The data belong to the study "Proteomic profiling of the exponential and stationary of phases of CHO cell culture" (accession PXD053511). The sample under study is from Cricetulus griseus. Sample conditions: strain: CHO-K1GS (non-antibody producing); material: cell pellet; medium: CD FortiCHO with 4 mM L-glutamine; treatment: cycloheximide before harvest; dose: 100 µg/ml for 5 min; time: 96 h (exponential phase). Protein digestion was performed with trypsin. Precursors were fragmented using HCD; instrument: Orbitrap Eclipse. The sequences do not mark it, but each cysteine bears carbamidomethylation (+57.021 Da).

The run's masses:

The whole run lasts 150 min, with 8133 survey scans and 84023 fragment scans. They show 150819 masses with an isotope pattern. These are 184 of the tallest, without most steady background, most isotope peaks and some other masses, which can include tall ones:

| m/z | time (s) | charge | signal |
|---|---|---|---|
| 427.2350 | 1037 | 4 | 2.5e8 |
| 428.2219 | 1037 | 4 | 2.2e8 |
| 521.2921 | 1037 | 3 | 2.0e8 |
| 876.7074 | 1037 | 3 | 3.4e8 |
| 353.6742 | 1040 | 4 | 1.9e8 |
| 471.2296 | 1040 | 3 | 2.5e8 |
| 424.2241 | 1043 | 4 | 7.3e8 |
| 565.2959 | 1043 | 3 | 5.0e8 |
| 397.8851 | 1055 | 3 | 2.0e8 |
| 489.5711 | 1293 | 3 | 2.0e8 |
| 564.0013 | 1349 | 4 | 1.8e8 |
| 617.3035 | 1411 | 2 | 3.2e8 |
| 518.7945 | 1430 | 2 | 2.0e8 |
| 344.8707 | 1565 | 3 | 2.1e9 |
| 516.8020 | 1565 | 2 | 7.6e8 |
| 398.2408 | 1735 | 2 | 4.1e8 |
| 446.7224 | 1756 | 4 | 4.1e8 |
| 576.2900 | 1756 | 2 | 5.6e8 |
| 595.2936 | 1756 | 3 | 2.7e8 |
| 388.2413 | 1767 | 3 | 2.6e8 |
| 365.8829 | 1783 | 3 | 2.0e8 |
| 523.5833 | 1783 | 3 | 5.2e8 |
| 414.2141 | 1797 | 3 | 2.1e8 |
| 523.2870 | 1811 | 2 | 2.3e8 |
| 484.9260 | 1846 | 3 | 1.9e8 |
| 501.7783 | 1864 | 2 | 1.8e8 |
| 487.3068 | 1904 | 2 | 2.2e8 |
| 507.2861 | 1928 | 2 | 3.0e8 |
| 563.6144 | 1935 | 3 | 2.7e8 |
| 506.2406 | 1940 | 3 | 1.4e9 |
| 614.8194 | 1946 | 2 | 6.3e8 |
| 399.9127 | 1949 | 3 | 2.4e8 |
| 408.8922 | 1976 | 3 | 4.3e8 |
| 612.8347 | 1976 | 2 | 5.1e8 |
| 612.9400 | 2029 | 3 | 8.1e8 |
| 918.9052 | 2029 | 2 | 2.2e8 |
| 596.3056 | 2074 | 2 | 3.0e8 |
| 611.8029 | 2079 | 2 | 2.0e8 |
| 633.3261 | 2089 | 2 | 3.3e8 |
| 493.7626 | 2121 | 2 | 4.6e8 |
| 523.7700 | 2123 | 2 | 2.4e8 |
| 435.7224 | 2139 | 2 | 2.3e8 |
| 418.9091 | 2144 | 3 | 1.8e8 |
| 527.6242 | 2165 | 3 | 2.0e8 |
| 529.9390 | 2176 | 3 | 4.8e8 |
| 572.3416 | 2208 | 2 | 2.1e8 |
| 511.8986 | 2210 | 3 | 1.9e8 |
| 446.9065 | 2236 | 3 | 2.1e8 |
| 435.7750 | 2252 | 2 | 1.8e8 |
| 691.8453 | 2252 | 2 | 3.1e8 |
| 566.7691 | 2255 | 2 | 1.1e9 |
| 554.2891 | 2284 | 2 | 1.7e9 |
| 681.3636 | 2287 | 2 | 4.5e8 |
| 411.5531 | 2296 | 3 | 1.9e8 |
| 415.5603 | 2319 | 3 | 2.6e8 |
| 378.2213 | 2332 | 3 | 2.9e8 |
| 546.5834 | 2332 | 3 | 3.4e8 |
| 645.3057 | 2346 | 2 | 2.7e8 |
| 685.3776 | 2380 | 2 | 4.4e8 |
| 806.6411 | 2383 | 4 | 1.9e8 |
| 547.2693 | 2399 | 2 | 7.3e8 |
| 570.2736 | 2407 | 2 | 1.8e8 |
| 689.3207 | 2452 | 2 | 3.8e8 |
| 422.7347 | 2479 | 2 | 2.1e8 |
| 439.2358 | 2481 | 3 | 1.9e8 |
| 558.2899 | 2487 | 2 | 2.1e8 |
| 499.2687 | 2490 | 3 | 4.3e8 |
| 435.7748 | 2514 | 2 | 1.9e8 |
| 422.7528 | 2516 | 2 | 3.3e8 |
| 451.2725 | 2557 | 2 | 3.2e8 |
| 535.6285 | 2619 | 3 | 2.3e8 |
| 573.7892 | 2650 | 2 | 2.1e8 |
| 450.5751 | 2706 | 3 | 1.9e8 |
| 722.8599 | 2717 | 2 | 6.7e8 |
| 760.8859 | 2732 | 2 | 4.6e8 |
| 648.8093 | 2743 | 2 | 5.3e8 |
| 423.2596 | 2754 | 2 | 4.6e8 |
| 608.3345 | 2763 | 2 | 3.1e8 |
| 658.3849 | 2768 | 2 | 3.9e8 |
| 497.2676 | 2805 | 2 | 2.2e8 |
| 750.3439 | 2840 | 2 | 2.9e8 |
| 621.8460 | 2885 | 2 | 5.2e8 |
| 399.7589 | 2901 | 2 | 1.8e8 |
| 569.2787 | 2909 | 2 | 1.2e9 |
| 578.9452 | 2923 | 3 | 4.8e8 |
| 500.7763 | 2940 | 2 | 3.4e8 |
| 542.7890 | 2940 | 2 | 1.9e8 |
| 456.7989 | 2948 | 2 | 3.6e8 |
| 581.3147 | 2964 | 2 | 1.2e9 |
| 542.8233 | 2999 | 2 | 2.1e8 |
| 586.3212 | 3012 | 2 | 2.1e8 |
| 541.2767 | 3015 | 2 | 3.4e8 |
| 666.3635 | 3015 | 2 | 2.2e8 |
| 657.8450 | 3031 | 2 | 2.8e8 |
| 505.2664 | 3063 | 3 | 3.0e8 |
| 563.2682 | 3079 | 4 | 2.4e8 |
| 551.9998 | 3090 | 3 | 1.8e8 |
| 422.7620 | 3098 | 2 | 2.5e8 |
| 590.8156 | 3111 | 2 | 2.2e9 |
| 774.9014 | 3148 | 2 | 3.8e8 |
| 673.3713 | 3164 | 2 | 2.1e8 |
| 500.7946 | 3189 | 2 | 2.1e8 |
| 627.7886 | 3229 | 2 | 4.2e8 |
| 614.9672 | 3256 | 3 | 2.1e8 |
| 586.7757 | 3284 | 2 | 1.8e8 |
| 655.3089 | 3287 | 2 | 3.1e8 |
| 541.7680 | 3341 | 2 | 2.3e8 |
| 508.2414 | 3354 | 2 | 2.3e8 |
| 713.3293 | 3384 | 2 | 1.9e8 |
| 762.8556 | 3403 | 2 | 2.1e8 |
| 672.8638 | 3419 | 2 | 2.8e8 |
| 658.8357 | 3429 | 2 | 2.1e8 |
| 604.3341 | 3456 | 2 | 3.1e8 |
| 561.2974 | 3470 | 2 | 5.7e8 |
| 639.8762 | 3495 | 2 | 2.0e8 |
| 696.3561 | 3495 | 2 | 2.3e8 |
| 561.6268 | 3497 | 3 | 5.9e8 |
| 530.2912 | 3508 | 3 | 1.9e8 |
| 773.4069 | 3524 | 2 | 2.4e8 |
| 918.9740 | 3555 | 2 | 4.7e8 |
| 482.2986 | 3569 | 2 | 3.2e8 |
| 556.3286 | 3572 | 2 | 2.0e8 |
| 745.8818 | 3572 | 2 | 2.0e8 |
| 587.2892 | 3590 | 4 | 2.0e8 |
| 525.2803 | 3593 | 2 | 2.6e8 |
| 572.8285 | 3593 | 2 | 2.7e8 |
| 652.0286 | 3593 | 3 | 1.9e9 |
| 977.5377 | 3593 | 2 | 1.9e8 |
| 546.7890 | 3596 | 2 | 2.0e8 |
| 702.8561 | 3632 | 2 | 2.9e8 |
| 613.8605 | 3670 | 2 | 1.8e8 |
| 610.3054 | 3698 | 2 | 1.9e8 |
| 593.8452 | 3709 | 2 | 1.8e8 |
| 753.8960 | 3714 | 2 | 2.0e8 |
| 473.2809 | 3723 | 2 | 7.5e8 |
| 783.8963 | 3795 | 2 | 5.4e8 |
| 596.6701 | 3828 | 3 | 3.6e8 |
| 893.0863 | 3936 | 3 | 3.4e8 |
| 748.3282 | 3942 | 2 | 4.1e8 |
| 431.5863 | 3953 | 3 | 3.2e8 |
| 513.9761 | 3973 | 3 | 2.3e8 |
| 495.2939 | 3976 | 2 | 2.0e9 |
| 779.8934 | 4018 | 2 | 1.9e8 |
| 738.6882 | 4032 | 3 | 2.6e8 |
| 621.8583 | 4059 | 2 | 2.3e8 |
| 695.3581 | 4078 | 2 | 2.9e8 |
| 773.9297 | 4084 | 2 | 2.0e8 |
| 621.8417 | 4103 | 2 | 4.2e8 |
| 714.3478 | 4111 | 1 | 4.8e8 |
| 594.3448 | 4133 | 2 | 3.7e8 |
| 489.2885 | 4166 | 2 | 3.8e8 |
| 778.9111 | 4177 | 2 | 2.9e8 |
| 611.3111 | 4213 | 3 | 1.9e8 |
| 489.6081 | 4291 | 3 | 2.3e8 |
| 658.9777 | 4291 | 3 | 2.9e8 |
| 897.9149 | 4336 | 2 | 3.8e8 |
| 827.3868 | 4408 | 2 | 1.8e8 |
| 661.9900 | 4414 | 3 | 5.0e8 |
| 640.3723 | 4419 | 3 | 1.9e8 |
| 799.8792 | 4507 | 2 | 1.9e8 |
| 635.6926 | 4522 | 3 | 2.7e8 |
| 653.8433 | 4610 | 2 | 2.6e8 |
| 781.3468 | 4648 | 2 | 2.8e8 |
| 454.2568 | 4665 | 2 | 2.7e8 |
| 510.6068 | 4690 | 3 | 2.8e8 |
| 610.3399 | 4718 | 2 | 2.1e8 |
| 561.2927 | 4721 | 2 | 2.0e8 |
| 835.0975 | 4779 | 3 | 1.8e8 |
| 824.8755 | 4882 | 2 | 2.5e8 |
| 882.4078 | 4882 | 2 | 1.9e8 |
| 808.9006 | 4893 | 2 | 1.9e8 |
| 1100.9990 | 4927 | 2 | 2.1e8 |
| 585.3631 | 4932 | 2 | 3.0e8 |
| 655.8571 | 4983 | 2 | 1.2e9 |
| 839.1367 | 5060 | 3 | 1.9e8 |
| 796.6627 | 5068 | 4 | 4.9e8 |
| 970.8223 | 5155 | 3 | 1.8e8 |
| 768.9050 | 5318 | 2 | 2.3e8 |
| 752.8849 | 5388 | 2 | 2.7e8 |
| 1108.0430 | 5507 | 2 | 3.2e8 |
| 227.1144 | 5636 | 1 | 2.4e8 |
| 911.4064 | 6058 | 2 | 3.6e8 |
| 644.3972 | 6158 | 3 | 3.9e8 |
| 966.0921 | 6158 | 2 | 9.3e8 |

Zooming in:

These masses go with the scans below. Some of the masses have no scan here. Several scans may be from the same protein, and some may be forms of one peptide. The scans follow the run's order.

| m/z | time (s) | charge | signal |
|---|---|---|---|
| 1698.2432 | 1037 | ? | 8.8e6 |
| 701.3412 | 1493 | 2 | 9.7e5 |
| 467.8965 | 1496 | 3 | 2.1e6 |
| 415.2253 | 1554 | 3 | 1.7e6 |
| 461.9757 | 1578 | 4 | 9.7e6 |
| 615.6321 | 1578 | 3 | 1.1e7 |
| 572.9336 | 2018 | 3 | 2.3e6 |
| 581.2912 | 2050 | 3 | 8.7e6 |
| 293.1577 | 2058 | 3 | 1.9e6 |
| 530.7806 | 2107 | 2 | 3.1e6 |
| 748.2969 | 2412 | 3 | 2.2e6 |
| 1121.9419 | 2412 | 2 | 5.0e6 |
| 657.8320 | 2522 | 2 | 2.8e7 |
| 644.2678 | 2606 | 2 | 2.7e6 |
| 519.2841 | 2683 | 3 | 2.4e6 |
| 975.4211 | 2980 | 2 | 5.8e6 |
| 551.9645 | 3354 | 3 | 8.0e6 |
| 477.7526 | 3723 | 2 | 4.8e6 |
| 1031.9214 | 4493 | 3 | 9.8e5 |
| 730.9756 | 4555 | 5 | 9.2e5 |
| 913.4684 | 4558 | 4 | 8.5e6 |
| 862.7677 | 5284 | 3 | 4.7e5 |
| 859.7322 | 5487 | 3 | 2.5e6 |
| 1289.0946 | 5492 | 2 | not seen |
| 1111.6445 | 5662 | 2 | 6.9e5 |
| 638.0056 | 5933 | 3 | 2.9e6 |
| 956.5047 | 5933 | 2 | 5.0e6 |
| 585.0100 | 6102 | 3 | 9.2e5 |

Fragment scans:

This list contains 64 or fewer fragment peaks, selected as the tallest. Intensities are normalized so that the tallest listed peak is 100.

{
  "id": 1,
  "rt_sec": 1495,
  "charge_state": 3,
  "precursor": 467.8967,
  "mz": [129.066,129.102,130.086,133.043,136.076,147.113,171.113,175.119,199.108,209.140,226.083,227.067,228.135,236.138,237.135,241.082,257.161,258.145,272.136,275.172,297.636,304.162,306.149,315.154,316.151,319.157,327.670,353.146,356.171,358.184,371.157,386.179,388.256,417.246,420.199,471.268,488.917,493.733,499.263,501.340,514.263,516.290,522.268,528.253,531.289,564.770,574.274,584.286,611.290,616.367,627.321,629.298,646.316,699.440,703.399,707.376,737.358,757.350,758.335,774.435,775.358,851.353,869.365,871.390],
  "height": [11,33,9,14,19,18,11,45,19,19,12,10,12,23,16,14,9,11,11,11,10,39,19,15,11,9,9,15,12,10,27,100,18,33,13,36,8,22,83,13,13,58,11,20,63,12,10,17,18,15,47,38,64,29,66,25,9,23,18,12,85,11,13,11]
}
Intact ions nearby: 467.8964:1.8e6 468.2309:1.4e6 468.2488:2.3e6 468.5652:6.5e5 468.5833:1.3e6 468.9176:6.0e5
Hits:
#1 DRNLQEDNLER (confidence 99%)
Annotation:
m/z 175.119: y1
m/z 304.162: y2
m/z 417.246: y3
m/z 531.289: y4
m/z 646.316: y5
m/z 775.358: y6
m/z 272.136: b2
m/z 386.179: b3
m/z 499.263: b4
m/z 627.321: b5
m/z 871.390: b7
m/z 514.263: y4-17
m/z 757.350: y6-18
m/z 758.335: y6-17
m/z 358.184: a3
m/z 471.268: a4
m/z 228.135: int(NL)
Probably co-isolated: QRENTASDILQK, charge 3, m/z 468.25; its peaks: y1 147.113, y2 275.172, y3 388.256, y4 501.340, b4 528.253, y5 616.367, b5 629.298, y6 703.399, y7 774.435

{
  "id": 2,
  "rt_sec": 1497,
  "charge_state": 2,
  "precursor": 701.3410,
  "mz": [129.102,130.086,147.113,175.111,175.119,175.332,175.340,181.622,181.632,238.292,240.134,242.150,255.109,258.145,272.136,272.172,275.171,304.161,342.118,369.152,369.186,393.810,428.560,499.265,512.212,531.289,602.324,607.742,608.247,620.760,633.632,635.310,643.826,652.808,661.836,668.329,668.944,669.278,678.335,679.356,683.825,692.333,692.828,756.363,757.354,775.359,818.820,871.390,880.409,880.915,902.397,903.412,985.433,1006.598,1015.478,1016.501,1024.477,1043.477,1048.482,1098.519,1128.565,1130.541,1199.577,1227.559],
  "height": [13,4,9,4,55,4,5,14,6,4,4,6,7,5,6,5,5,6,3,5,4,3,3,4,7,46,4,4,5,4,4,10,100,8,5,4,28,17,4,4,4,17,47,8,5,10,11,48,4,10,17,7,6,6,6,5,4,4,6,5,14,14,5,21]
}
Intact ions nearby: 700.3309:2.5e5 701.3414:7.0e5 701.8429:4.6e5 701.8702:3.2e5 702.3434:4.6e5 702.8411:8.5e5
Same neutral mass as scan 1, in a different charge state and at about the same time. Shared peaks include scan 1's b2, b4, b7, y1, y2, y4 and y6.
Hits:
#1 DRNLQEDNLER (confidence 99%)
Annotation:
m/z 175.119: y1
m/z 304.161: y2
m/z 531.289: y4
m/z 775.359: y6
m/z 903.412: y7
m/z 1016.501: y8
m/z 1130.541: y9
m/z 643.826: y10^2
m/z 272.136: b2
m/z 499.265: b4
m/z 756.363: b6
m/z 871.390: b7
m/z 985.433: b8
m/z 1098.519: b9
m/z 1227.559: b10
m/z 757.354: y6-18
m/z 635.310: y10-17^2
m/z 255.109: b2-17
m/z 369.152: b3-17
m/z 692.333: prec-18^2
m/z 692.828: prec-17^2
m/z 242.150: int(LQ)

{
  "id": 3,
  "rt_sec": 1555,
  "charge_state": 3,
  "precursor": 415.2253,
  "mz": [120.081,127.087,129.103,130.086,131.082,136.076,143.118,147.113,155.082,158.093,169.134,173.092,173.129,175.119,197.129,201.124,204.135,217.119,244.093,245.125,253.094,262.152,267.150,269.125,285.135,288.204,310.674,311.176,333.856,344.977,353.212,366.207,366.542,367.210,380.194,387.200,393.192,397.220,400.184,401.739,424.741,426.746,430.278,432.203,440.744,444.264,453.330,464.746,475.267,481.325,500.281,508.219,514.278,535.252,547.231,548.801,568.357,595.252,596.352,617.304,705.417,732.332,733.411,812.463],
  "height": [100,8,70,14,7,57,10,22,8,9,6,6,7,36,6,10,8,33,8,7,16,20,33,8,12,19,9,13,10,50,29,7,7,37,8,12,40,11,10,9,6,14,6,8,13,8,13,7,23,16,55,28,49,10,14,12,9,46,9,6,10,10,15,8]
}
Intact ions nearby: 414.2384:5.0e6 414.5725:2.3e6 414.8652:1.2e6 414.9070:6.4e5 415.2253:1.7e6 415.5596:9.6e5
Hits:
#1 FFHDKRPVPT (confidence 99%)
Annotation:
m/z 217.119: y2
m/z 812.463: y7
m/z 475.267: y8^2
m/z 548.801: y9^2
m/z 432.203: b3
m/z 547.231: b4
m/z 464.746: b7^2
m/z 514.278: b8^2
m/z 267.150: a2
m/z 481.325: int(KRPV)
m/z 120.081: imm F
Probably co-isolated: YKNELSDMSR, charge 3, m/z 414.87; its peaks: y1 175.119, y2 262.152, y3 393.192, y4 508.219, b4 535.252, y5 595.252

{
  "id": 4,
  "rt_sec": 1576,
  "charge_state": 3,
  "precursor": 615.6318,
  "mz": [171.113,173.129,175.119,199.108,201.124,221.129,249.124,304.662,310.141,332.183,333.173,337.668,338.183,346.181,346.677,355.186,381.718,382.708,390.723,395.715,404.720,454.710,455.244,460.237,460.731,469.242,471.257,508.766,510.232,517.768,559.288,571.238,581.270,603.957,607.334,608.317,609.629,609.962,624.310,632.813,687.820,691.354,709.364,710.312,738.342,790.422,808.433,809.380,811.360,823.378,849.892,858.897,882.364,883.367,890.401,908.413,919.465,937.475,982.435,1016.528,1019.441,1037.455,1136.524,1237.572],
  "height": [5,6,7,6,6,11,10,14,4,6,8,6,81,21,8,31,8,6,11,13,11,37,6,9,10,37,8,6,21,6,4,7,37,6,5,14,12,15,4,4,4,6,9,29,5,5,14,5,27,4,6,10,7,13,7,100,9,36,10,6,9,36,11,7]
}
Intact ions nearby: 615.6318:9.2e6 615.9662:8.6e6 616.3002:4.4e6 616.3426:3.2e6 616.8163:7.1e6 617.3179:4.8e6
Hits:
#1 KADGVHTVEPTEAGDYR (confidence 99%)
Annotation:
m/z 175.119: y1
m/z 338.183: y2
m/z 510.232: y4
m/z 581.270: y5
m/z 710.312: y6
m/z 811.360: y7
m/z 908.413: y8
m/z 454.710: y8^2
m/z 1037.455: y9
m/z 1136.524: y10
m/z 1237.572: y11
m/z 687.820: y12^2
m/z 823.378: y15^2
m/z 858.897: y16^2
m/z 471.257: b5
m/z 608.317: b6
m/z 304.662: b6^2
m/z 709.364: b7
m/z 355.186: b7^2
m/z 808.433: b8
m/z 404.720: b8^2
m/z 937.475: b9
m/z 469.242: b9^2
m/z 517.768: b10^2
m/z 632.813: b12^2
m/z 890.401: y8-18
m/z 1019.441: y9-18
m/z 849.892: y16-18^2
m/z 691.354: b7-18
m/z 346.181: b7-18^2
m/z 790.422: b8-18
m/z 395.715: b8-18^2
m/z 919.465: b9-18
m/z 460.237: b9-18^2
m/z 460.731: b9-17^2
m/z 508.766: b10-18^2
m/z 559.288: b11-18^2
m/z 609.629: prec-18^3
m/z 609.962: prec-17^3
m/z 171.113: int(PT-28)
m/z 173.129: int(TV-28)
m/z 199.108: int(PT)
m/z 201.124: int(TV)
m/z 571.238: int(PTEAGD)

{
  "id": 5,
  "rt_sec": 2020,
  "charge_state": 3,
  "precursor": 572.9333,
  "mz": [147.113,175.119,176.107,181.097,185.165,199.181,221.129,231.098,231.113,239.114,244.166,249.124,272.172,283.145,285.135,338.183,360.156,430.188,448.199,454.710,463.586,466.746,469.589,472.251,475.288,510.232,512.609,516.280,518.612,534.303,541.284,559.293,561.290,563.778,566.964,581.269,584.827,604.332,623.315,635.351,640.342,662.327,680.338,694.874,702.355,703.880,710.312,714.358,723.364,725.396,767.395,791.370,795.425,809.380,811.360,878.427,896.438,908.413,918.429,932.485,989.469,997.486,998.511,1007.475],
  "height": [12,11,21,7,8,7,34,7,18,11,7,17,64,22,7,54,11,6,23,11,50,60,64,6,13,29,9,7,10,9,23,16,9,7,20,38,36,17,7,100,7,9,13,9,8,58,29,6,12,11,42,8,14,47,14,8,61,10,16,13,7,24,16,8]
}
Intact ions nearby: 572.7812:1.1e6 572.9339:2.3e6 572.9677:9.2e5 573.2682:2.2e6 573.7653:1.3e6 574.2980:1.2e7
Relative to scan 4, the neutral mass is about 128.10 Da lighter. Recurring here: scan 4's y1, y2, y4, y6, y7, y8 and y8^2. Moved by the same mass: scan 4's b7 to 581.269 (b6 here), b8 to 680.338 (b7 here), b9 to 809.380 (b8 here).
Hits:
#1 ADGVHTVEPTEAGDYR (confidence 99%)
Annotation:
m/z 175.119: y1
m/z 338.183: y2
m/z 510.232: y4
m/z 710.312: y6
m/z 811.360: y7
m/z 908.413: y8
m/z 454.710: y8^2
m/z 581.269: b6
m/z 680.338: b7
m/z 809.380: b8
m/z 1007.475: b10
m/z 662.327: b7-18
m/z 791.370: b8-18
m/z 989.469: b10-18

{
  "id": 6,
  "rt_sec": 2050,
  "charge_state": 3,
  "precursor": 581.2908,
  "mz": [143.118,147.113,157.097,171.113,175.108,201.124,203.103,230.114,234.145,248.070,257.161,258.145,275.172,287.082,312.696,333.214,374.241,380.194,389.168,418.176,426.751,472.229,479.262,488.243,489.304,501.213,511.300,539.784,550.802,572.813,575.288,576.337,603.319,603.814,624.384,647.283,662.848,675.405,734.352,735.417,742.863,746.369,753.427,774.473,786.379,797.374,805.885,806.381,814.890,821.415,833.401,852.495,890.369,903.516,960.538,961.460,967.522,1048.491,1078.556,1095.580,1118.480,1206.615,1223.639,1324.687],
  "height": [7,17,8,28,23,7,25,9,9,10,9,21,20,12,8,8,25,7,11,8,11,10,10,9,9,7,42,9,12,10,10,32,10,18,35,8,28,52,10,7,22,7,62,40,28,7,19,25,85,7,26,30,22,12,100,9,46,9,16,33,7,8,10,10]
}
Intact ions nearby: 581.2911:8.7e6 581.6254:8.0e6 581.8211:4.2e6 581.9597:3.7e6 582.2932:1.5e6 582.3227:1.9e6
Hits:
#1 IGSCTQQDVELHVQK (confidence 99%)
Annotation:
m/z 147.113: y1
m/z 275.172: y2
m/z 374.241: y3
m/z 511.300: y4
m/z 624.384: y5
m/z 312.696: y5^2
m/z 753.427: y6
m/z 852.495: y7
m/z 426.751: y7^2
m/z 967.522: y8
m/z 1095.580: y9
m/z 1223.639: y10
m/z 1324.687: y11
m/z 662.848: y11^2
m/z 742.863: y12^2
m/z 786.379: y13^2
m/z 814.890: y14^2
m/z 171.113: b2
m/z 258.145: b3
m/z 418.176: b4
m/z 647.283: b6
m/z 890.369: b8
m/z 1118.480: b10
m/z 734.352: b13^2
m/z 257.161: y2-18
m/z 735.417: y6-18
m/z 1078.556: y9-17
m/z 539.784: y9-17^2
m/z 1206.615: y10-17
m/z 603.319: y10-18^2
m/z 603.814: y10-17^2
m/z 805.885: y14-18^2
m/z 806.381: y14-17^2
m/z 501.213: b5-18
m/z 143.118: a2
m/z 575.288: prec-18^3
m/z 230.114: int(TQ)
m/z 248.070: int(SC)
m/z 380.194: int(ELH)
m/z 479.262: int(VELH)
Probably co-isolated: TTGEVVSGVVSK, charge 2, m/z 581.82; its peaks: b2 203.103, y2 234.145, y3 333.214, b4 389.168, y5 489.304, y6 576.337, y7 675.405, y8 774.473, y9 903.516, y10 960.538

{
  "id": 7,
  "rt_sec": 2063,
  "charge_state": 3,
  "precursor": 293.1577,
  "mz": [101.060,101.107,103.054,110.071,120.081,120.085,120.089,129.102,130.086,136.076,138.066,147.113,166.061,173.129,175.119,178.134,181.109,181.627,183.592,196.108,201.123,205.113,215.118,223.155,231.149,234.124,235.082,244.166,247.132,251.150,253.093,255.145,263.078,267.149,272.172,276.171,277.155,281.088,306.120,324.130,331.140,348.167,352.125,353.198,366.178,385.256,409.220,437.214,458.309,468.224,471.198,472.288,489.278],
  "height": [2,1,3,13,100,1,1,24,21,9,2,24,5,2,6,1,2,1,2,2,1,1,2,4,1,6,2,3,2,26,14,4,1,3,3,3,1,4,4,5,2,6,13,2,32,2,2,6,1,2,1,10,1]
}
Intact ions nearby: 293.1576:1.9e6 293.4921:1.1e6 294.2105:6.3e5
Hits:
#1 LHDAFFK (confidence 90%)
Annotation:
m/z 147.113: y1
m/z 251.150: b2
m/z 366.178: b3
m/z 183.592: b3^2
m/z 437.214: b4
m/z 129.102: y1-18
m/z 130.086: y1-17
m/z 276.171: y2-18
m/z 277.155: y2-17
m/z 348.167: b3-18
m/z 223.155: a2
m/z 409.220: a4
m/z 253.093: int(HD)
m/z 324.130: int(HDA)
m/z 471.198: int(HDAF)
m/z 101.107: imm K
m/z 110.071: imm H
m/z 120.081: imm F

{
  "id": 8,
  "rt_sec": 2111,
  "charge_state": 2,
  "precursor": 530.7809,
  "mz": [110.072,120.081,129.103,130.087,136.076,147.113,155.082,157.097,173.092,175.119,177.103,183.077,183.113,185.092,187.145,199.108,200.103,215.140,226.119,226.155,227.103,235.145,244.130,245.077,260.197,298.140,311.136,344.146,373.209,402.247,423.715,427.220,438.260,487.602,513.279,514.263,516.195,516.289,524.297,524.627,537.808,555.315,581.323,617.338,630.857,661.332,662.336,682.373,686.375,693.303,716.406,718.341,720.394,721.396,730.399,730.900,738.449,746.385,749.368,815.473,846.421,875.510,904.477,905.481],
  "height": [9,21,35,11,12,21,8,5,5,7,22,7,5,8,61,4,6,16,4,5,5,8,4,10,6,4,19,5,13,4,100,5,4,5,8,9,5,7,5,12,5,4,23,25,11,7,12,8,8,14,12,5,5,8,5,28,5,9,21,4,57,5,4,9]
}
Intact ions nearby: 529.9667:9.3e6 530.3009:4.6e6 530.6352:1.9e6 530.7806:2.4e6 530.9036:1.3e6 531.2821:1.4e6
Hits:
#1 TLPSSEDLAK (confidence 90%)
Annotation:
m/z 147.113: y1
m/z 662.336: y6
m/z 749.368: y7
m/z 846.421: y8
m/z 423.715: y8^2
m/z 215.140: b2
m/z 129.103: y1-18
m/z 130.087: y1-17
m/z 187.145: a2
m/z 516.195: int(PSSED)

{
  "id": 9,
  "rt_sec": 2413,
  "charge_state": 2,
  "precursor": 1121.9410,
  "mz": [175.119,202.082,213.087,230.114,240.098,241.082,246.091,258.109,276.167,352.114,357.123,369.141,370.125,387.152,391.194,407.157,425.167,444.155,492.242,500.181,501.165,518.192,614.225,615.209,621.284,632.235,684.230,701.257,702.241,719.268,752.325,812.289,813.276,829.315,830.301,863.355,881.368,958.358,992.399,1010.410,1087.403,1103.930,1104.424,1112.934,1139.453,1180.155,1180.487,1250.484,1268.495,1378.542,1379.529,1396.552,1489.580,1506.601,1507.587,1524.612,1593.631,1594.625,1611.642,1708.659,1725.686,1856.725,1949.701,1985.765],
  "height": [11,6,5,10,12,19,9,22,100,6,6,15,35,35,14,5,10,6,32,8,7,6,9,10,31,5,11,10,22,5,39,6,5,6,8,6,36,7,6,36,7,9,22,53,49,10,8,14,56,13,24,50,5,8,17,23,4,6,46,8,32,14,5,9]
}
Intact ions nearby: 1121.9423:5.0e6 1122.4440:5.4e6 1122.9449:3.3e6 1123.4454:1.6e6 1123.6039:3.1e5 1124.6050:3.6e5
Hits:
#1 QEEMNSQQEEEEMETDTR (confidence 99%)
Annotation:
m/z 175.119: y1
m/z 276.167: y2
m/z 391.194: y3
m/z 492.242: y4
m/z 621.284: y5
m/z 752.325: y6
m/z 881.368: y7
m/z 1010.410: y8
m/z 1139.453: y9
m/z 1268.495: y10
m/z 1396.552: y11
m/z 1524.612: y12
m/z 1611.642: y13
m/z 1725.686: y14
m/z 863.355: y14^2
m/z 1856.725: y15
m/z 1985.765: y16
m/z 258.109: b2
m/z 387.152: b3
m/z 518.192: b4
m/z 632.235: b5
m/z 719.268: b6
m/z 1104.424: b9
m/z 992.399: y8-18
m/z 1250.484: y10-18
m/z 1378.542: y11-18
m/z 1379.529: y11-17
m/z 1506.601: y12-18
m/z 1507.587: y12-17
m/z 1593.631: y13-18
m/z 1594.625: y13-17
m/z 1708.659: y14-17
m/z 240.098: b2-18
m/z 241.082: b2-17
m/z 369.141: b3-18
m/z 370.125: b3-17
m/z 500.181: b4-18
m/z 501.165: b4-17
m/z 614.225: b5-18
m/z 615.209: b5-17
m/z 701.257: b6-18
m/z 702.241: b6-17
m/z 829.315: b7-18
m/z 830.301: b7-17
m/z 958.358: b8-17
m/z 1087.403: b9-17
m/z 1949.701: b16-18
m/z 230.114: a2
m/z 1112.934: prec-18^2
m/z 202.082: int(NS)
m/z 246.091: int(MN)

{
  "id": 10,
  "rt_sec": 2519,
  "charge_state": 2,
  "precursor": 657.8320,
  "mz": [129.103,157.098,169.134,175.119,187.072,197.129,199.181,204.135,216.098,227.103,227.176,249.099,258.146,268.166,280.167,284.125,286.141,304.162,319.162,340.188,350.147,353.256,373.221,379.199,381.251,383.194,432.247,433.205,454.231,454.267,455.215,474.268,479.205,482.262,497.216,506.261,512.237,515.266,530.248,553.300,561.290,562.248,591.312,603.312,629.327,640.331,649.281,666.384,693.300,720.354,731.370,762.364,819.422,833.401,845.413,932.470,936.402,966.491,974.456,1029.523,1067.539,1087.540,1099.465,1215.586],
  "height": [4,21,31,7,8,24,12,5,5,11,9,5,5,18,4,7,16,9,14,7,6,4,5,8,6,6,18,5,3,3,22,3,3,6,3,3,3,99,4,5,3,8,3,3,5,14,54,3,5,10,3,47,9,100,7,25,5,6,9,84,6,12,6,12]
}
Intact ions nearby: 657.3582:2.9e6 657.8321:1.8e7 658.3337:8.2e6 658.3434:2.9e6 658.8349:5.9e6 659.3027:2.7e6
Hits:
#1 VGEPVALSEEER (confidence 99%)
Annotation:
m/z 175.119: y1
m/z 304.162: y2
m/z 433.205: y3
m/z 562.248: y4
m/z 649.281: y5
m/z 762.364: y6
m/z 833.401: y7
m/z 932.470: y8
m/z 1029.523: y9
m/z 515.266: y9^2
m/z 1215.586: y11
m/z 157.098: b2
m/z 286.141: b3
m/z 383.194: b4
m/z 482.262: b5
m/z 553.300: b6
m/z 666.384: b7
m/z 506.261: y9-18^2
m/z 129.103: a2
m/z 258.146: a3
m/z 454.267: a5
m/z 169.134: int(PV-28)
m/z 187.072: int(GE)
m/z 197.129: int(PV)
m/z 227.103: int(EP)
m/z 268.166: int(PVA)
m/z 284.125: int(GEP)
m/z 381.251: int(PVAL)
Probably co-isolated: LIIENQETPRT, charge 2, m/z 657.36; its peaks: b2 227.176, y3 373.221, y4 474.268, y5 603.312, y6 731.370, y7 845.413, y8 974.456, y9 1087.540

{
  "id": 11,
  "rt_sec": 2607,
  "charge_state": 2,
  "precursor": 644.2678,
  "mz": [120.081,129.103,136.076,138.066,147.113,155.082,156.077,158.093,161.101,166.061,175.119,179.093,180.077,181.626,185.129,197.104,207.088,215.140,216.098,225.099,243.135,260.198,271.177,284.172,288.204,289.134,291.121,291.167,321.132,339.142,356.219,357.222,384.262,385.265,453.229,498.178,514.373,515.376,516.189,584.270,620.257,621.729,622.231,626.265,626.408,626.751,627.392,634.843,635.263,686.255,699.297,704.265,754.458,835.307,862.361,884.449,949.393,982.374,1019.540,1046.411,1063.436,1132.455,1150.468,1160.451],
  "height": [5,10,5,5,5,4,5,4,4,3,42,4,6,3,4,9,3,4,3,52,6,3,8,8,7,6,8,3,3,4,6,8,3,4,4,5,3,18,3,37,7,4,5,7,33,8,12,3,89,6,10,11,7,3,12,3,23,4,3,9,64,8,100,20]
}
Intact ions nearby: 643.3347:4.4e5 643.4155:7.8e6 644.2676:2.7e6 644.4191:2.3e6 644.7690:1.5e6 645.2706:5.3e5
Hits:
#1 HSNSYDMFMR (confidence 99%)
Annotation:
m/z 175.119: y1
m/z 453.229: y3
m/z 584.270: y4
m/z 699.297: y5
m/z 862.361: y6
m/z 949.393: y7
m/z 1063.436: y8
m/z 1150.468: y9
m/z 225.099: b2
m/z 339.142: b3
m/z 704.265: b6
m/z 835.307: b7
m/z 982.374: b8
m/z 158.093: y1-17
m/z 289.134: y2-17
m/z 1046.411: y8-17
m/z 1132.455: y9-18
m/z 207.088: b2-18
m/z 321.132: b3-18
m/z 686.255: b6-18
m/z 197.104: a2
m/z 635.263: prec-18^2
m/z 120.081: imm F
m/z 136.076: imm Y

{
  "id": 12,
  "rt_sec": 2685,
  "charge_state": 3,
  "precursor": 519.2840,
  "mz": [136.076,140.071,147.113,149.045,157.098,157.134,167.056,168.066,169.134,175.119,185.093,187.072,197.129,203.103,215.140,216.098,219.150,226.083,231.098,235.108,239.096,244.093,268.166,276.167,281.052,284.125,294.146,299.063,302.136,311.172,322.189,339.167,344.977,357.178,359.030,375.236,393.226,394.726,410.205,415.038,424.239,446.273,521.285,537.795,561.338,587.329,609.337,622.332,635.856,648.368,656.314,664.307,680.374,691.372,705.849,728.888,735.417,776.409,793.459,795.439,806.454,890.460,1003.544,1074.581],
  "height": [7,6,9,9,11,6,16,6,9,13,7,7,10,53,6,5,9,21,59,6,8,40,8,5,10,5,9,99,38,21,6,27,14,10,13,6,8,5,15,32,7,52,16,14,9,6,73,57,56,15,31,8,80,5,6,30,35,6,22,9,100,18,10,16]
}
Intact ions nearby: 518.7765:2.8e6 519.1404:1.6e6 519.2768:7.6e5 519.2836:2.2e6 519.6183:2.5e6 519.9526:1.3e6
Compared with scan 10, the neutral mass is about 241.18 Da heavier. The peaks in common include scan 10's b2. Moved by the same mass, divided by the ion's charge: scan 10's y5 to 890.460 (y7 here), y6 to 1003.544 (y8 here), y7 to 1074.581 (y9 here), y9^2 to 635.856 (y11^2 here).
Hits:
#1 VGEPVALSEEERLK (confidence 99%)
Annotation:
m/z 147.113: y1
m/z 890.460: y7
m/z 1003.544: y8
m/z 1074.581: y9
m/z 537.795: y9^2
m/z 587.329: y10^2
m/z 635.856: y11^2
m/z 424.239: y11^3
m/z 728.888: y13^2
m/z 157.098: b2
m/z 691.372: y12-18^2
m/z 648.368: b7-18
Probably co-isolated: TEALTQAFR, charge 2, m/z 518.78; its peaks: y1 175.119, b2 231.098, b3 302.136, y2 322.189, y3 393.226, y4 521.285, y5 622.332, y6 735.417, y7 806.454

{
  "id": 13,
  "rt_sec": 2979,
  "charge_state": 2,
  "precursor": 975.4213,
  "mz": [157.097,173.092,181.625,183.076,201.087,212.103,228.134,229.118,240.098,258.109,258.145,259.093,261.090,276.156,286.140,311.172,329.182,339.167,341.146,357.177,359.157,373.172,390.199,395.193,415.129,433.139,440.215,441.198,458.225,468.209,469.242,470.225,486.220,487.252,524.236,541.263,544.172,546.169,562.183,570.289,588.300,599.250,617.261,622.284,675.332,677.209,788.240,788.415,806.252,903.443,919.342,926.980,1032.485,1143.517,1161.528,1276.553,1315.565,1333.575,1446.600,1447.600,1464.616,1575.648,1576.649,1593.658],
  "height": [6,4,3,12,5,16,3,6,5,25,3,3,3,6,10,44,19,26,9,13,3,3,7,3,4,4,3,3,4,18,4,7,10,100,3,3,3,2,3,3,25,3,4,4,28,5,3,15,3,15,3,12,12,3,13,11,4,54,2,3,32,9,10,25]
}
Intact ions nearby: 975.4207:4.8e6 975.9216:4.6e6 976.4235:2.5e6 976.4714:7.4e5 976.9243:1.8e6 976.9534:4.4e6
Hits:
#1 EAGVEMGDEEDLSTPNEK (confidence 99%)
Annotation:
m/z 276.156: y2
m/z 390.199: y3
m/z 487.252: y4
m/z 588.300: y5
m/z 675.332: y6
m/z 788.415: y7
m/z 903.443: y8
m/z 1032.485: y9
m/z 1161.528: y10
m/z 1276.553: y11
m/z 1333.575: y12
m/z 1464.616: y13
m/z 1593.658: y14
m/z 201.087: b2
m/z 258.109: b3
m/z 357.177: b4
m/z 486.220: b5
m/z 617.261: b6
m/z 258.145: y2-18
m/z 373.172: y3-17
m/z 469.242: y4-18
m/z 470.225: y4-17
m/z 570.289: y5-18
m/z 1143.517: y10-18
m/z 1315.565: y12-18
m/z 1446.600: y13-18
m/z 1447.600: y13-17
m/z 1575.648: y14-18
m/z 183.076: b2-18
m/z 240.098: b3-18
m/z 339.167: b4-18
m/z 468.209: b5-18
m/z 599.250: b6-18
m/z 173.092: a2
m/z 329.182: a4
m/z 458.225: a5
m/z 157.097: int(GV)
m/z 212.103: int(PN)
m/z 228.134: int(AGV)
m/z 229.118: int(VE)
m/z 259.093: int(EE)
m/z 261.090: int(EM)
m/z 286.140: int(GVE)
m/z 341.146: int(PNE)
m/z 433.139: int(EMGD)
m/z 1576.649: y14-18 isotope

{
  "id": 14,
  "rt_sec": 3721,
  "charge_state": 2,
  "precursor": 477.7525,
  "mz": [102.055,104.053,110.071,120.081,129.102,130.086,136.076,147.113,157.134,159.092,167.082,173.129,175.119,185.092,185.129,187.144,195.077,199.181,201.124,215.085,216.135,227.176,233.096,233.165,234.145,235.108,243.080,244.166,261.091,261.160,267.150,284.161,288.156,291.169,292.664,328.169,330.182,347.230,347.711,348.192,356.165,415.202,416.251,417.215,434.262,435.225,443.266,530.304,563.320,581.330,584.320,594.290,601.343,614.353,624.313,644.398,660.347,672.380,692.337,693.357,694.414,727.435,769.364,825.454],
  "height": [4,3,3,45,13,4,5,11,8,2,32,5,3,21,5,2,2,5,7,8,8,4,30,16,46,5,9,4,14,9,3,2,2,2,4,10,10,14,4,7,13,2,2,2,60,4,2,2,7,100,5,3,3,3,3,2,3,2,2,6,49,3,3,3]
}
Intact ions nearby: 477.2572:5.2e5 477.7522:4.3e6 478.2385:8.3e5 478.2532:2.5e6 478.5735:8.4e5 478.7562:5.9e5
Hits:
#1 EMIFSISK (confidence 99%)
Annotation:
m/z 147.113: y1
m/z 234.145: y2
m/z 347.230: y3
m/z 434.262: y4
m/z 581.330: y5
m/z 291.169: y5^2
m/z 694.414: y6
m/z 347.711: y6^2
m/z 825.454: y7
m/z 261.091: b2
m/z 129.102: y1-18
m/z 130.086: y1-17
m/z 216.135: y2-18
m/z 416.251: y4-18
m/z 563.320: y5-18
m/z 243.080: b2-18
m/z 356.165: b3-18
m/z 102.055: a1
m/z 233.096: a2
m/z 173.129: int(SI-28)
m/z 201.124: int(SI)
m/z 233.165: int(IF-28)
m/z 235.108: int(FS)
m/z 261.160: int(IF)
m/z 288.156: int(SIS)
m/z 330.182: int(IFS-18)
m/z 348.192: int(IFS)
m/z 435.225: int(FSIS)
m/z 104.053: imm M
m/z 120.081: imm F

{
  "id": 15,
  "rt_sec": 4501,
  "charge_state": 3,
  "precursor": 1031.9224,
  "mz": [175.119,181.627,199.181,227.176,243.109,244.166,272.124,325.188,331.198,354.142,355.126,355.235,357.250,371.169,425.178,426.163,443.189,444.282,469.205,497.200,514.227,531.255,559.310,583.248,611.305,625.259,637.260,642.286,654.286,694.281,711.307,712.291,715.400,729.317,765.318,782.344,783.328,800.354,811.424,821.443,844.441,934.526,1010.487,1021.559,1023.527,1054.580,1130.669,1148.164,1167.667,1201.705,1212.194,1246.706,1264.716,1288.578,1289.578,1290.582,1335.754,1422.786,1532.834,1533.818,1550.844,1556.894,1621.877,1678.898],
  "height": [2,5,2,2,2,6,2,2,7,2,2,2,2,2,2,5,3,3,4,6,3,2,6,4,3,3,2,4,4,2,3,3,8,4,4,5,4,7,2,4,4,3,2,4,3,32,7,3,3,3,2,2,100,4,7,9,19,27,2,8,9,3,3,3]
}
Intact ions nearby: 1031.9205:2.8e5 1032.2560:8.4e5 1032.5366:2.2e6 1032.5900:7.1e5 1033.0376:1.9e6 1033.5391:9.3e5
Hits:
#1 IIQTSQGAPVQTVTIVQQAPLGQHQLPIK (confidence 90%)
Annotation:
m/z 357.250: y3
m/z 1130.669: y10
m/z 1201.705: y11
m/z 1556.894: y14
m/z 1148.164: y21^2
m/z 1212.194: y23^2
m/z 227.176: b2
m/z 355.235: b3
m/z 199.181: a2
Probably co-isolated: AAENGAQSAPLPLEGVDISPK, charge 2, m/z 1032.54; its peaks: y2 244.166, b3 272.124, y3 331.198, b5 443.189, y4 444.282, b6 514.227, y5 559.310, b7 642.286, y7 715.400, b8 729.317, b9 800.354, y8 844.441, b11 1010.487, y10 1054.580, y11 1167.667, y12 1264.716, y13 1335.754, y14 1422.786, y15 1550.844, y16 1621.877, y17 1678.898

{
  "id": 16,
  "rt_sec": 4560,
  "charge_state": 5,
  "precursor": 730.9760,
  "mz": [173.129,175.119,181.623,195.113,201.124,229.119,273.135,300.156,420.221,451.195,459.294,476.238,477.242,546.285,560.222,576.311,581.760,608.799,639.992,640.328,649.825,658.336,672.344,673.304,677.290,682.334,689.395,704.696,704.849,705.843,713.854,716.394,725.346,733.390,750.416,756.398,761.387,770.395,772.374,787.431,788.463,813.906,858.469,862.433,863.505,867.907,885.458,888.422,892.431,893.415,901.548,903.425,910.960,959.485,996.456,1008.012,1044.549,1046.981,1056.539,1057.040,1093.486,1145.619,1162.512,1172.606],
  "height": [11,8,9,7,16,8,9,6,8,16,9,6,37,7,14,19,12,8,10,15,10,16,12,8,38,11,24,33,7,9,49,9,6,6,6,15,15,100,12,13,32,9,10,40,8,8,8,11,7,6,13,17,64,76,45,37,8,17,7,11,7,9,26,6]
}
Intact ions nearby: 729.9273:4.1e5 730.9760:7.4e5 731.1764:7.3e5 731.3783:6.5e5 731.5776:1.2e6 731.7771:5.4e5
Hits:
#1 (ac)-AAEHPEPPKGELQLPPPPPPGHYGAWAAQELQAK (confidence 90%)
Annotation:
m/z 459.294: y4
m/z 716.394: y6
m/z 787.431: y7
m/z 858.469: y8
m/z 1044.549: y9
m/z 1172.606: y11
m/z 813.906: y15^2
m/z 862.433: y16^2
m/z 910.960: y17^2
m/z 959.485: y18^2
m/z 639.992: y18^3
m/z 1008.012: y19^2
m/z 672.344: y19^3
m/z 1056.539: y20^2
m/z 704.696: y20^3
m/z 451.195: b4
m/z 677.290: b6
m/z 649.825: b12^2
m/z 713.854: b13^2
m/z 476.238: b13^3
m/z 770.395: b14^2
m/z 546.285: b15^3
m/z 201.124: y2-17
m/z 704.849: b13-18^2
m/z 761.387: b14-18^2
m/z 195.113: int(PP)
m/z 300.156: int(GEL)
m/z 640.328: y18^3 isotope
m/z 1057.040: y20^2 isotope

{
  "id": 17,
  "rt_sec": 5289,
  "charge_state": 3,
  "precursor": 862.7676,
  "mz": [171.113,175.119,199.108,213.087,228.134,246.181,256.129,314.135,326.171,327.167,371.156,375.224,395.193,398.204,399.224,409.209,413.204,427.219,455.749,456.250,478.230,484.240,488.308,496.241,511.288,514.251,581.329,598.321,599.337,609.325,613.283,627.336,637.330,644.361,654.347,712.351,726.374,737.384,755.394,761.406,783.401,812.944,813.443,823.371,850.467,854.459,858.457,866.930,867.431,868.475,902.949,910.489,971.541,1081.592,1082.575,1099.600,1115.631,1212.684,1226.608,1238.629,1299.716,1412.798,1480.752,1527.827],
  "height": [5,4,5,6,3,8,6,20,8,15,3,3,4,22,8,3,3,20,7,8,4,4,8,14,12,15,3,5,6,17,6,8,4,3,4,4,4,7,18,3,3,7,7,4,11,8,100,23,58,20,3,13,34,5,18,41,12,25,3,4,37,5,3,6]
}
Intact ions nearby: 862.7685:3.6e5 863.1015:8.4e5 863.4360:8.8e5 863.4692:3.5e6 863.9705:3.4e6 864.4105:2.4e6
Hits:
#1 (ac)-AAAAALSGAGAPPAGGGAGGGGSPPGGWAVAR (confidence 90%)
Annotation:
m/z 175.119: y1
m/z 813.443: y8
m/z 910.489: y9
m/z 455.749: y9^2
m/z 866.930: y21^2
m/z 256.129: b3
m/z 327.167: b4
m/z 398.204: b5
m/z 511.288: b6
m/z 598.321: b7
m/z 726.374: b9
m/z 783.401: b10
m/z 637.330: b8-18
m/z 228.134: a3
m/z 456.250: y9^2 isotope
Probably co-isolated: TPDLSIQLPSADLEVK, charge 2, m/z 863.47; its peaks: b2 199.108, y2 246.181, b3 314.135, y3 375.224, b4 427.219, y4 488.308, b5 514.251, b6 627.336, b7 755.394, y7 761.406, y8 858.457, b8 868.475, y9 971.541, y10 1099.600, y11 1212.684, b12 1238.629, y12 1299.716, y13 1412.798, b14 1480.752, y14 1527.827

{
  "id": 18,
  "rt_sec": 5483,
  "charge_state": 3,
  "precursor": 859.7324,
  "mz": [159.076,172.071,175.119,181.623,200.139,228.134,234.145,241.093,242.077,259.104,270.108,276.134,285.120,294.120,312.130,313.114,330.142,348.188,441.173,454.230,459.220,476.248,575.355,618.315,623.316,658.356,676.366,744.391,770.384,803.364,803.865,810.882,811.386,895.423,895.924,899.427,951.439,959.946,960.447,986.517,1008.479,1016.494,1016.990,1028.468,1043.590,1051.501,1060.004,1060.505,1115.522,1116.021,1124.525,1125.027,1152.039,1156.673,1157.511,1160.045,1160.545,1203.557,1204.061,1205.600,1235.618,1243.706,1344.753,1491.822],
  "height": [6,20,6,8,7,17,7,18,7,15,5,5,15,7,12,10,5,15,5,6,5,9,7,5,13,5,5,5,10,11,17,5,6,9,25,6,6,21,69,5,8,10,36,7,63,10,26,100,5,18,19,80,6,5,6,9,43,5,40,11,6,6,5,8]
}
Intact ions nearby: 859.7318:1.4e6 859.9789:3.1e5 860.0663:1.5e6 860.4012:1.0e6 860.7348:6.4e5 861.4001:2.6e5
Hits:
#1 GNSAESIEAIREYEEEFFQNSK (confidence 99%)
Annotation:
m/z 234.145: y2
m/z 348.188: y3
m/z 476.248: y4
m/z 623.316: y5
m/z 770.384: y6
m/z 899.427: y7
m/z 1028.468: y8
m/z 1157.511: y9
m/z 803.364: y12^2
m/z 895.423: y14^2
m/z 959.946: y15^2
m/z 1016.494: y16^2
m/z 1060.004: y17^2
m/z 1124.525: y18^2
m/z 1160.045: y19^2
m/z 1203.557: y20^2
m/z 172.071: b2
m/z 259.104: b3
m/z 330.142: b4
m/z 459.220: y4-17
m/z 951.439: y15-17^2
m/z 1116.021: y18-17^2
m/z 241.093: b3-18
m/z 242.077: b3-17
m/z 312.130: b4-18
m/z 313.114: b4-17
m/z 441.173: b5-18
m/z 803.865: y12^2 isotope

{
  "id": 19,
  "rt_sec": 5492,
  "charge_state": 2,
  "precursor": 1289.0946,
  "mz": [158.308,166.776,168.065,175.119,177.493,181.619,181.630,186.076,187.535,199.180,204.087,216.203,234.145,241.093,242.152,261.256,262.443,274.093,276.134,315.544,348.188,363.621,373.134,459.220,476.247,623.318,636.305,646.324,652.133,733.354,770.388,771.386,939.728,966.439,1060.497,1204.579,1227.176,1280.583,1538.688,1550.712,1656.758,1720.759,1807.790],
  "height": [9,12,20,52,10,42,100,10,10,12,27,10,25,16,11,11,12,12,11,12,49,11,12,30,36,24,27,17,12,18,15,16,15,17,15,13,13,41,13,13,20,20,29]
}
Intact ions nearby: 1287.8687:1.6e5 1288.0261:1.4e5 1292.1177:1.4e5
The same neutral mass as scan 18, at another charge and at about the same time. Shared peaks include scan 18's y2, y3, y4, y5 and y6.
Hits:
#1 GNSAESIEAIREYEEEFFQNSK (confidence 60%)
#2 other (confidence 40%)
Annotation:
m/z 234.145: y2
m/z 348.188: y3
m/z 476.247: y4
m/z 623.318: y5
m/z 770.388: y6
m/z 1807.790: b16
m/z 459.220: y4-17
m/z 241.093: b3-18
m/z 1280.583: prec-17^2

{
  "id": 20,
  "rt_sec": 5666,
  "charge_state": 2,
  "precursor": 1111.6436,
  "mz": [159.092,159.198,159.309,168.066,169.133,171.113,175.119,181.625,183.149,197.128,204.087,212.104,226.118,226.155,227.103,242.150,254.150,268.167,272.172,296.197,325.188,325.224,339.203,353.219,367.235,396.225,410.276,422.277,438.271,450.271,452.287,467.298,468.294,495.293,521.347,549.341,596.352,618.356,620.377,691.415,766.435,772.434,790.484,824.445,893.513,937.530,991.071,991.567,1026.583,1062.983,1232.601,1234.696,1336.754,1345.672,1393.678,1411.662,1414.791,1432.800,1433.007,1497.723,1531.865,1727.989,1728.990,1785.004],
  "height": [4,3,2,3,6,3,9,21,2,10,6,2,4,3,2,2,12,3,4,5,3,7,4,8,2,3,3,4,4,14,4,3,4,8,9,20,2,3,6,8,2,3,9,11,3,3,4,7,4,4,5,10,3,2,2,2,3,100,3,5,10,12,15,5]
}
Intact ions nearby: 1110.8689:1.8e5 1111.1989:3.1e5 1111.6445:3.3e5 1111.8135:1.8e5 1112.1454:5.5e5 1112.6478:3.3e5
Hits:
#1 VAAPVGPVVPTPTVLPMGAPVPR (confidence 99%)
Annotation:
m/z 175.119: y1
m/z 272.172: y2
m/z 468.294: y4
m/z 596.352: y6
m/z 824.445: y8
m/z 937.530: y9
m/z 1234.696: y12
m/z 1432.800: y14
m/z 1531.865: y15
m/z 766.435: y15^2
m/z 1727.989: y17
m/z 1785.004: y18
m/z 991.071: y20^2
m/z 1026.583: y21^2
m/z 171.113: b2
m/z 242.150: b3
m/z 339.203: b4
m/z 438.271: b5
m/z 495.293: b6
m/z 691.415: b8
m/z 790.484: b9
m/z 1414.791: y14-18
m/z 410.276: a5
m/z 467.298: a6
m/z 169.133: int(PV-28)
m/z 197.128: int(PV)
m/z 226.118: int(GAP)
m/z 254.150: int(PVG)
m/z 268.167: int(APV)
m/z 296.197: int(PVV)
m/z 325.188: int(APVG)
m/z 353.219: int(VGPV)
m/z 450.271: int(PVGPV)
m/z 549.341: int(PVGPVV)
m/z 991.567: y20^2 isotope
m/z 1728.990: y17 isotope

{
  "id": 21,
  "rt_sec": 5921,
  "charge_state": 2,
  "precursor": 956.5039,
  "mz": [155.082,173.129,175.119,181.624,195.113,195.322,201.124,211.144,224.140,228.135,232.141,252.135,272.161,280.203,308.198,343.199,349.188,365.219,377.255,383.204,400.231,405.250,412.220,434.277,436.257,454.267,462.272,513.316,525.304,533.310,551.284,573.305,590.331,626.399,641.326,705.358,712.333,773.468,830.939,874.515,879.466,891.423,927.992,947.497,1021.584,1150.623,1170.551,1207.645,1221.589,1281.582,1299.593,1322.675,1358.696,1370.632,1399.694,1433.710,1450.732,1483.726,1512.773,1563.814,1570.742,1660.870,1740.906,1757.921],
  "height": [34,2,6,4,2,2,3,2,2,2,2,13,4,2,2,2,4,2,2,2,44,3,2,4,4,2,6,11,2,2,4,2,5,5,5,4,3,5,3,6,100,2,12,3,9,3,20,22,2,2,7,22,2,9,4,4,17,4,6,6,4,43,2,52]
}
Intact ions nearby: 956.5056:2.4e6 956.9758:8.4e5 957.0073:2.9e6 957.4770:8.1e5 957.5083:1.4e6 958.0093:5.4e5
Hits:
#1 GPPPIQDGEFTFLLPAGR (confidence 99%)
Annotation:
m/z 175.119: y1
m/z 232.141: y2
m/z 400.231: y4
m/z 513.316: y5
m/z 626.399: y6
m/z 773.468: y7
m/z 874.515: y8
m/z 1021.584: y9
m/z 1150.623: y10
m/z 1207.645: y11
m/z 1322.675: y12
m/z 1450.732: y13
m/z 1563.814: y14
m/z 1660.870: y15
m/z 830.939: y15^2
m/z 1757.921: y16
m/z 879.466: y16^2
m/z 927.992: y17^2
m/z 155.082: b2
m/z 252.135: b3
m/z 349.188: b4
m/z 462.272: b5
m/z 590.331: b6
m/z 705.358: b7
m/z 891.423: b9
m/z 1399.694: b13
m/z 1512.773: b14
m/z 383.204: y4-17
m/z 1433.710: y13-17
m/z 1740.906: y16-17
m/z 573.305: b6-17
m/z 224.140: a3
m/z 434.277: a5
m/z 947.497: prec-18^2
m/z 195.113: int(PP)
m/z 211.144: int(PI)
m/z 308.198: int(PPI)
m/z 405.250: int(PPPI)
m/z 436.257: int(PPIQ)
m/z 533.310: int(PPPIQ)
m/z 551.284: int(PPIQD)

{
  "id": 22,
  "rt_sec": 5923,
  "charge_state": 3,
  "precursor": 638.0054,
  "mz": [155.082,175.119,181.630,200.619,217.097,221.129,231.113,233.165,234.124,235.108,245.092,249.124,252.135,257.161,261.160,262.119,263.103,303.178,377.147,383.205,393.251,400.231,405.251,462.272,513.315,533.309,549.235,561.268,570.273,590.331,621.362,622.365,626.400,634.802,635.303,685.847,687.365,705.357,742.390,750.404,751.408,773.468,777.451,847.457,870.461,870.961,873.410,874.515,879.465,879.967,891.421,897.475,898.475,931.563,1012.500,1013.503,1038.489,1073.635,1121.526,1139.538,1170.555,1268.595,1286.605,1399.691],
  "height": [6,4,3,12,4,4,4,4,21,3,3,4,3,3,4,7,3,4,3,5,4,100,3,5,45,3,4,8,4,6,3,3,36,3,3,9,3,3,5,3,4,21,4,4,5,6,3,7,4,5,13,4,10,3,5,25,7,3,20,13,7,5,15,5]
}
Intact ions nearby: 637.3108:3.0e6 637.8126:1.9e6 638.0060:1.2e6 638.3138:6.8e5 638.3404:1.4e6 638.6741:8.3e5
The same neutral mass as scan 21, in a different charge state and at about the same time. The peaks in common include scan 21's b13, y1, y4, y5, y6, y7, y8 and y16^2.
Hits:
#1 GPPPIQDGEFTFLLPAGR (confidence 99%)
Annotation:
m/z 175.119: y1
m/z 303.178: y3
m/z 400.231: y4
m/z 200.619: y4^2
m/z 513.315: y5
m/z 257.161: y5^2
m/z 626.400: y6
m/z 773.468: y7
m/z 874.515: y8
m/z 879.465: y16^2
m/z 155.082: b2
m/z 252.135: b3
m/z 462.272: b5
m/z 590.331: b6
m/z 705.357: b7
m/z 891.421: b9
m/z 1038.489: b10
m/z 1139.538: b11
m/z 1286.605: b12
m/z 1399.691: b13
m/z 383.205: y4-17
m/z 870.461: y16-18^2
m/z 234.124: b3-18
m/z 873.410: b9-18
m/z 1121.526: b11-18
m/z 1268.595: b12-18
m/z 221.129: int(FT-28)
m/z 231.113: int(FT-18)
m/z 233.165: int(FL-28)
m/z 249.124: int(FT)
m/z 261.160: int(FL)
m/z 405.251: int(PPPI)
m/z 533.309: int(PPPIQ)
m/z 870.961: y16-18^2 isotope
m/z 879.967: y16^2 isotope

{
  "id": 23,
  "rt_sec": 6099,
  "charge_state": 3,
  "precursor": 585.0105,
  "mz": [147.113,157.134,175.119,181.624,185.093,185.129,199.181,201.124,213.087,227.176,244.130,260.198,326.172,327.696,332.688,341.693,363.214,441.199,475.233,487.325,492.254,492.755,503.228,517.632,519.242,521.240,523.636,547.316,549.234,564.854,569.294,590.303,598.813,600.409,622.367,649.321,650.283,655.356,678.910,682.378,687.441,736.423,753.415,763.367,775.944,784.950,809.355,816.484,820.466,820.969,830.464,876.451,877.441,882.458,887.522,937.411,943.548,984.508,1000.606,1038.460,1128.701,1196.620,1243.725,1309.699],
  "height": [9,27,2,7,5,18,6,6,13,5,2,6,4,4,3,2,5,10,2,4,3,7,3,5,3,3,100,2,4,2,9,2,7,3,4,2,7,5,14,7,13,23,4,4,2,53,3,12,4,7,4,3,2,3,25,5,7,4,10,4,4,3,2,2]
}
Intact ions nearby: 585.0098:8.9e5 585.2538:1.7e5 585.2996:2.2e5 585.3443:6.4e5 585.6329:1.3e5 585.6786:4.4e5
Hits:
#1 LAPDLDKIAESLNLLK (confidence 99%)
Annotation:
m/z 147.113: y1
m/z 260.198: y2
m/z 487.325: y4
m/z 600.409: y5
m/z 687.441: y6
m/z 816.484: y7
m/z 887.522: y8
m/z 1000.606: y9
m/z 1128.701: y10
m/z 564.854: y10^2
m/z 1243.725: y11
m/z 622.367: y11^2
m/z 678.910: y12^2
m/z 736.423: y13^2
m/z 784.950: y14^2
m/z 523.636: y14^3
m/z 820.466: y15^2
m/z 547.316: y15^3
m/z 185.129: b2
m/z 753.415: b7
m/z 775.944: y14-18^2
m/z 157.134: a2
m/z 185.093: int(PD-28)
m/z 199.181: int(LL-28)
m/z 201.124: int(SL)
m/z 213.087: int(PD)
m/z 227.176: int(LL)
m/z 244.130: int(DK)
m/z 326.172: int(PDL)
m/z 441.199: int(PDLD)
m/z 569.294: int(PDLDK)
m/z 682.378: int(PDLDKI)
m/z 820.969: y15^2 isotope
Probably co-isolated: VGEVTYVELLMDAEGK, charge 3, m/z 584.96; its peaks: y5 519.242, b6 649.321, y6 650.283, y7 763.367, y8 876.451

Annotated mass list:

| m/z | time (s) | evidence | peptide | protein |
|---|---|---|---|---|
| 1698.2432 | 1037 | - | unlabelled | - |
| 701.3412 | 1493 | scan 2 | DRNLQEDNLER | Transmembrane p24 trafficking protein 1 (A0A8C2MNP6) |
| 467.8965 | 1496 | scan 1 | DRNLQEDNLER | Transmembrane p24 trafficking protein 1 (A0A8C2MNP6) |
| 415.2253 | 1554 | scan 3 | FFHDKRPVPT | Transmembrane p24 trafficking protein 1 (A0A8C2MNP6) |
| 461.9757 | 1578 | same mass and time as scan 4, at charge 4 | KADGVHTVEPTEAGDYR | Transmembrane p24 trafficking protein 1 (A0A8C2MNP6) |
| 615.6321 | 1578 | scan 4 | KADGVHTVEPTEAGDYR | Transmembrane p24 trafficking protein 1 (A0A8C2MNP6) |
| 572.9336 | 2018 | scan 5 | ADGVHTVEPTEAGDYR | Transmembrane p24 trafficking protein 1 (A0A8C2MNP6) |
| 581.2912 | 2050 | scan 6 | IGSCTQQDVELHVQK | Dars1 |
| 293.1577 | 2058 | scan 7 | LHDAFFK | Sf3b2 |
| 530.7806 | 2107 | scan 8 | TLPSSEDLAK | Opa1 |
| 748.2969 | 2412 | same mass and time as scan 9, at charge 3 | QEEMNSQQEEEEMETDTR | Sf3b2 |
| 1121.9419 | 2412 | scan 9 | QEEMNSQQEEEEMETDTR | Sf3b2 |
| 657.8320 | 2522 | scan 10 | VGEPVALSEEER | Sf3b2 |
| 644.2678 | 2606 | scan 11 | HSNSYDMFMR | Dars1 |
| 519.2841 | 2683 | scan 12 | VGEPVALSEEERLK | Sf3b2 |
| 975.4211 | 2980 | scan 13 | EAGVEMGDEEDLSTPNEK | Dars1 |
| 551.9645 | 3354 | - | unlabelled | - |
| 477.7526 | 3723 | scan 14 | EMIFSISK | Opa1 |
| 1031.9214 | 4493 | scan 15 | IIQTSQGAPVQTVTIVQQAPLGQHQLPIK | Forkhead box protein K2 (A0A8C2MAJ0) |
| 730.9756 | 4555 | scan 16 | (ac)-AAEHPEPPKGELQLPPPPPPGHYGAWAAQELQAK | Sf3b2 |
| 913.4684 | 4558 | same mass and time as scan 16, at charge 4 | (ac)-AAEHPEPPKGELQLPPPPPPGHYGAWAAQELQAK | Sf3b2 |
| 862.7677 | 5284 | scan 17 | (ac)-AAAAALSGAGAPPAGGGAGGGGSPPGGWAVAR | Forkhead box protein K2 (A0A8C2MAJ0) |
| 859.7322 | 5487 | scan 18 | GNSAESIEAIREYEEEFFQNSK | Opa1 |
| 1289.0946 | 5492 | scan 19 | GNSAESIEAIREYEEEFFQNSK (uncertain) | Opa1, if the peptide is right |
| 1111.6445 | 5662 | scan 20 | VAAPVGPVVPTPTVLPMGAPVPR | Sf3b2 |
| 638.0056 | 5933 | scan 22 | GPPPIQDGEFTFLLPAGR | Transmembrane p24 trafficking protein 1 (A0A8C2MNP6) |
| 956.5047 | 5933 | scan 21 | GPPPIQDGEFTFLLPAGR | Transmembrane p24 trafficking protein 1 (A0A8C2MNP6) |
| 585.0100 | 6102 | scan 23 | LAPDLDKIAESLNLLK | Opa1 |

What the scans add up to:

- Scans 1, 2, 3, 4, 5, 21 and 22: 5 peptides of Transmembrane p24 trafficking protein 1 (A0A8C2MNP6). These scans cover residues 25-42, 88-104, 182-192 and 218-227 of its 227 residues.
- Scans 6, 11 and 13: 3 peptides of Aspartate--tRNA ligase, cytoplasmic (Dars1, A0A8C2N5R4). These scans cover residues 127-141, 357-374 and 412-421 of its 501 residues.
- Scans 7, 9, 10, 12, 16 and 20: 6 peptides of Splicing factor 3B subunit 2 isoform X1 (Sf3b2, A0A8C2MC79). These scans cover residues 2-35, 135-148, 206-228, 267-284 and 554-560 of its 878 residues.
- Scans 8, 14, 18 and 23: 4 peptides of Dynamin-like GTPase OPA1, mitochondrial (Opa1, A0A9J7JPJ4). These scans cover residues 231-256, 529-536 and 619-640 of its 1073 residues. Scan 19 may belong here too.
- Scans 15 and 17: 2 peptides of Forkhead box protein K2 (A0A8C2MAJ0). These scans cover residues 2-33 and 536-564 of its 650 residues.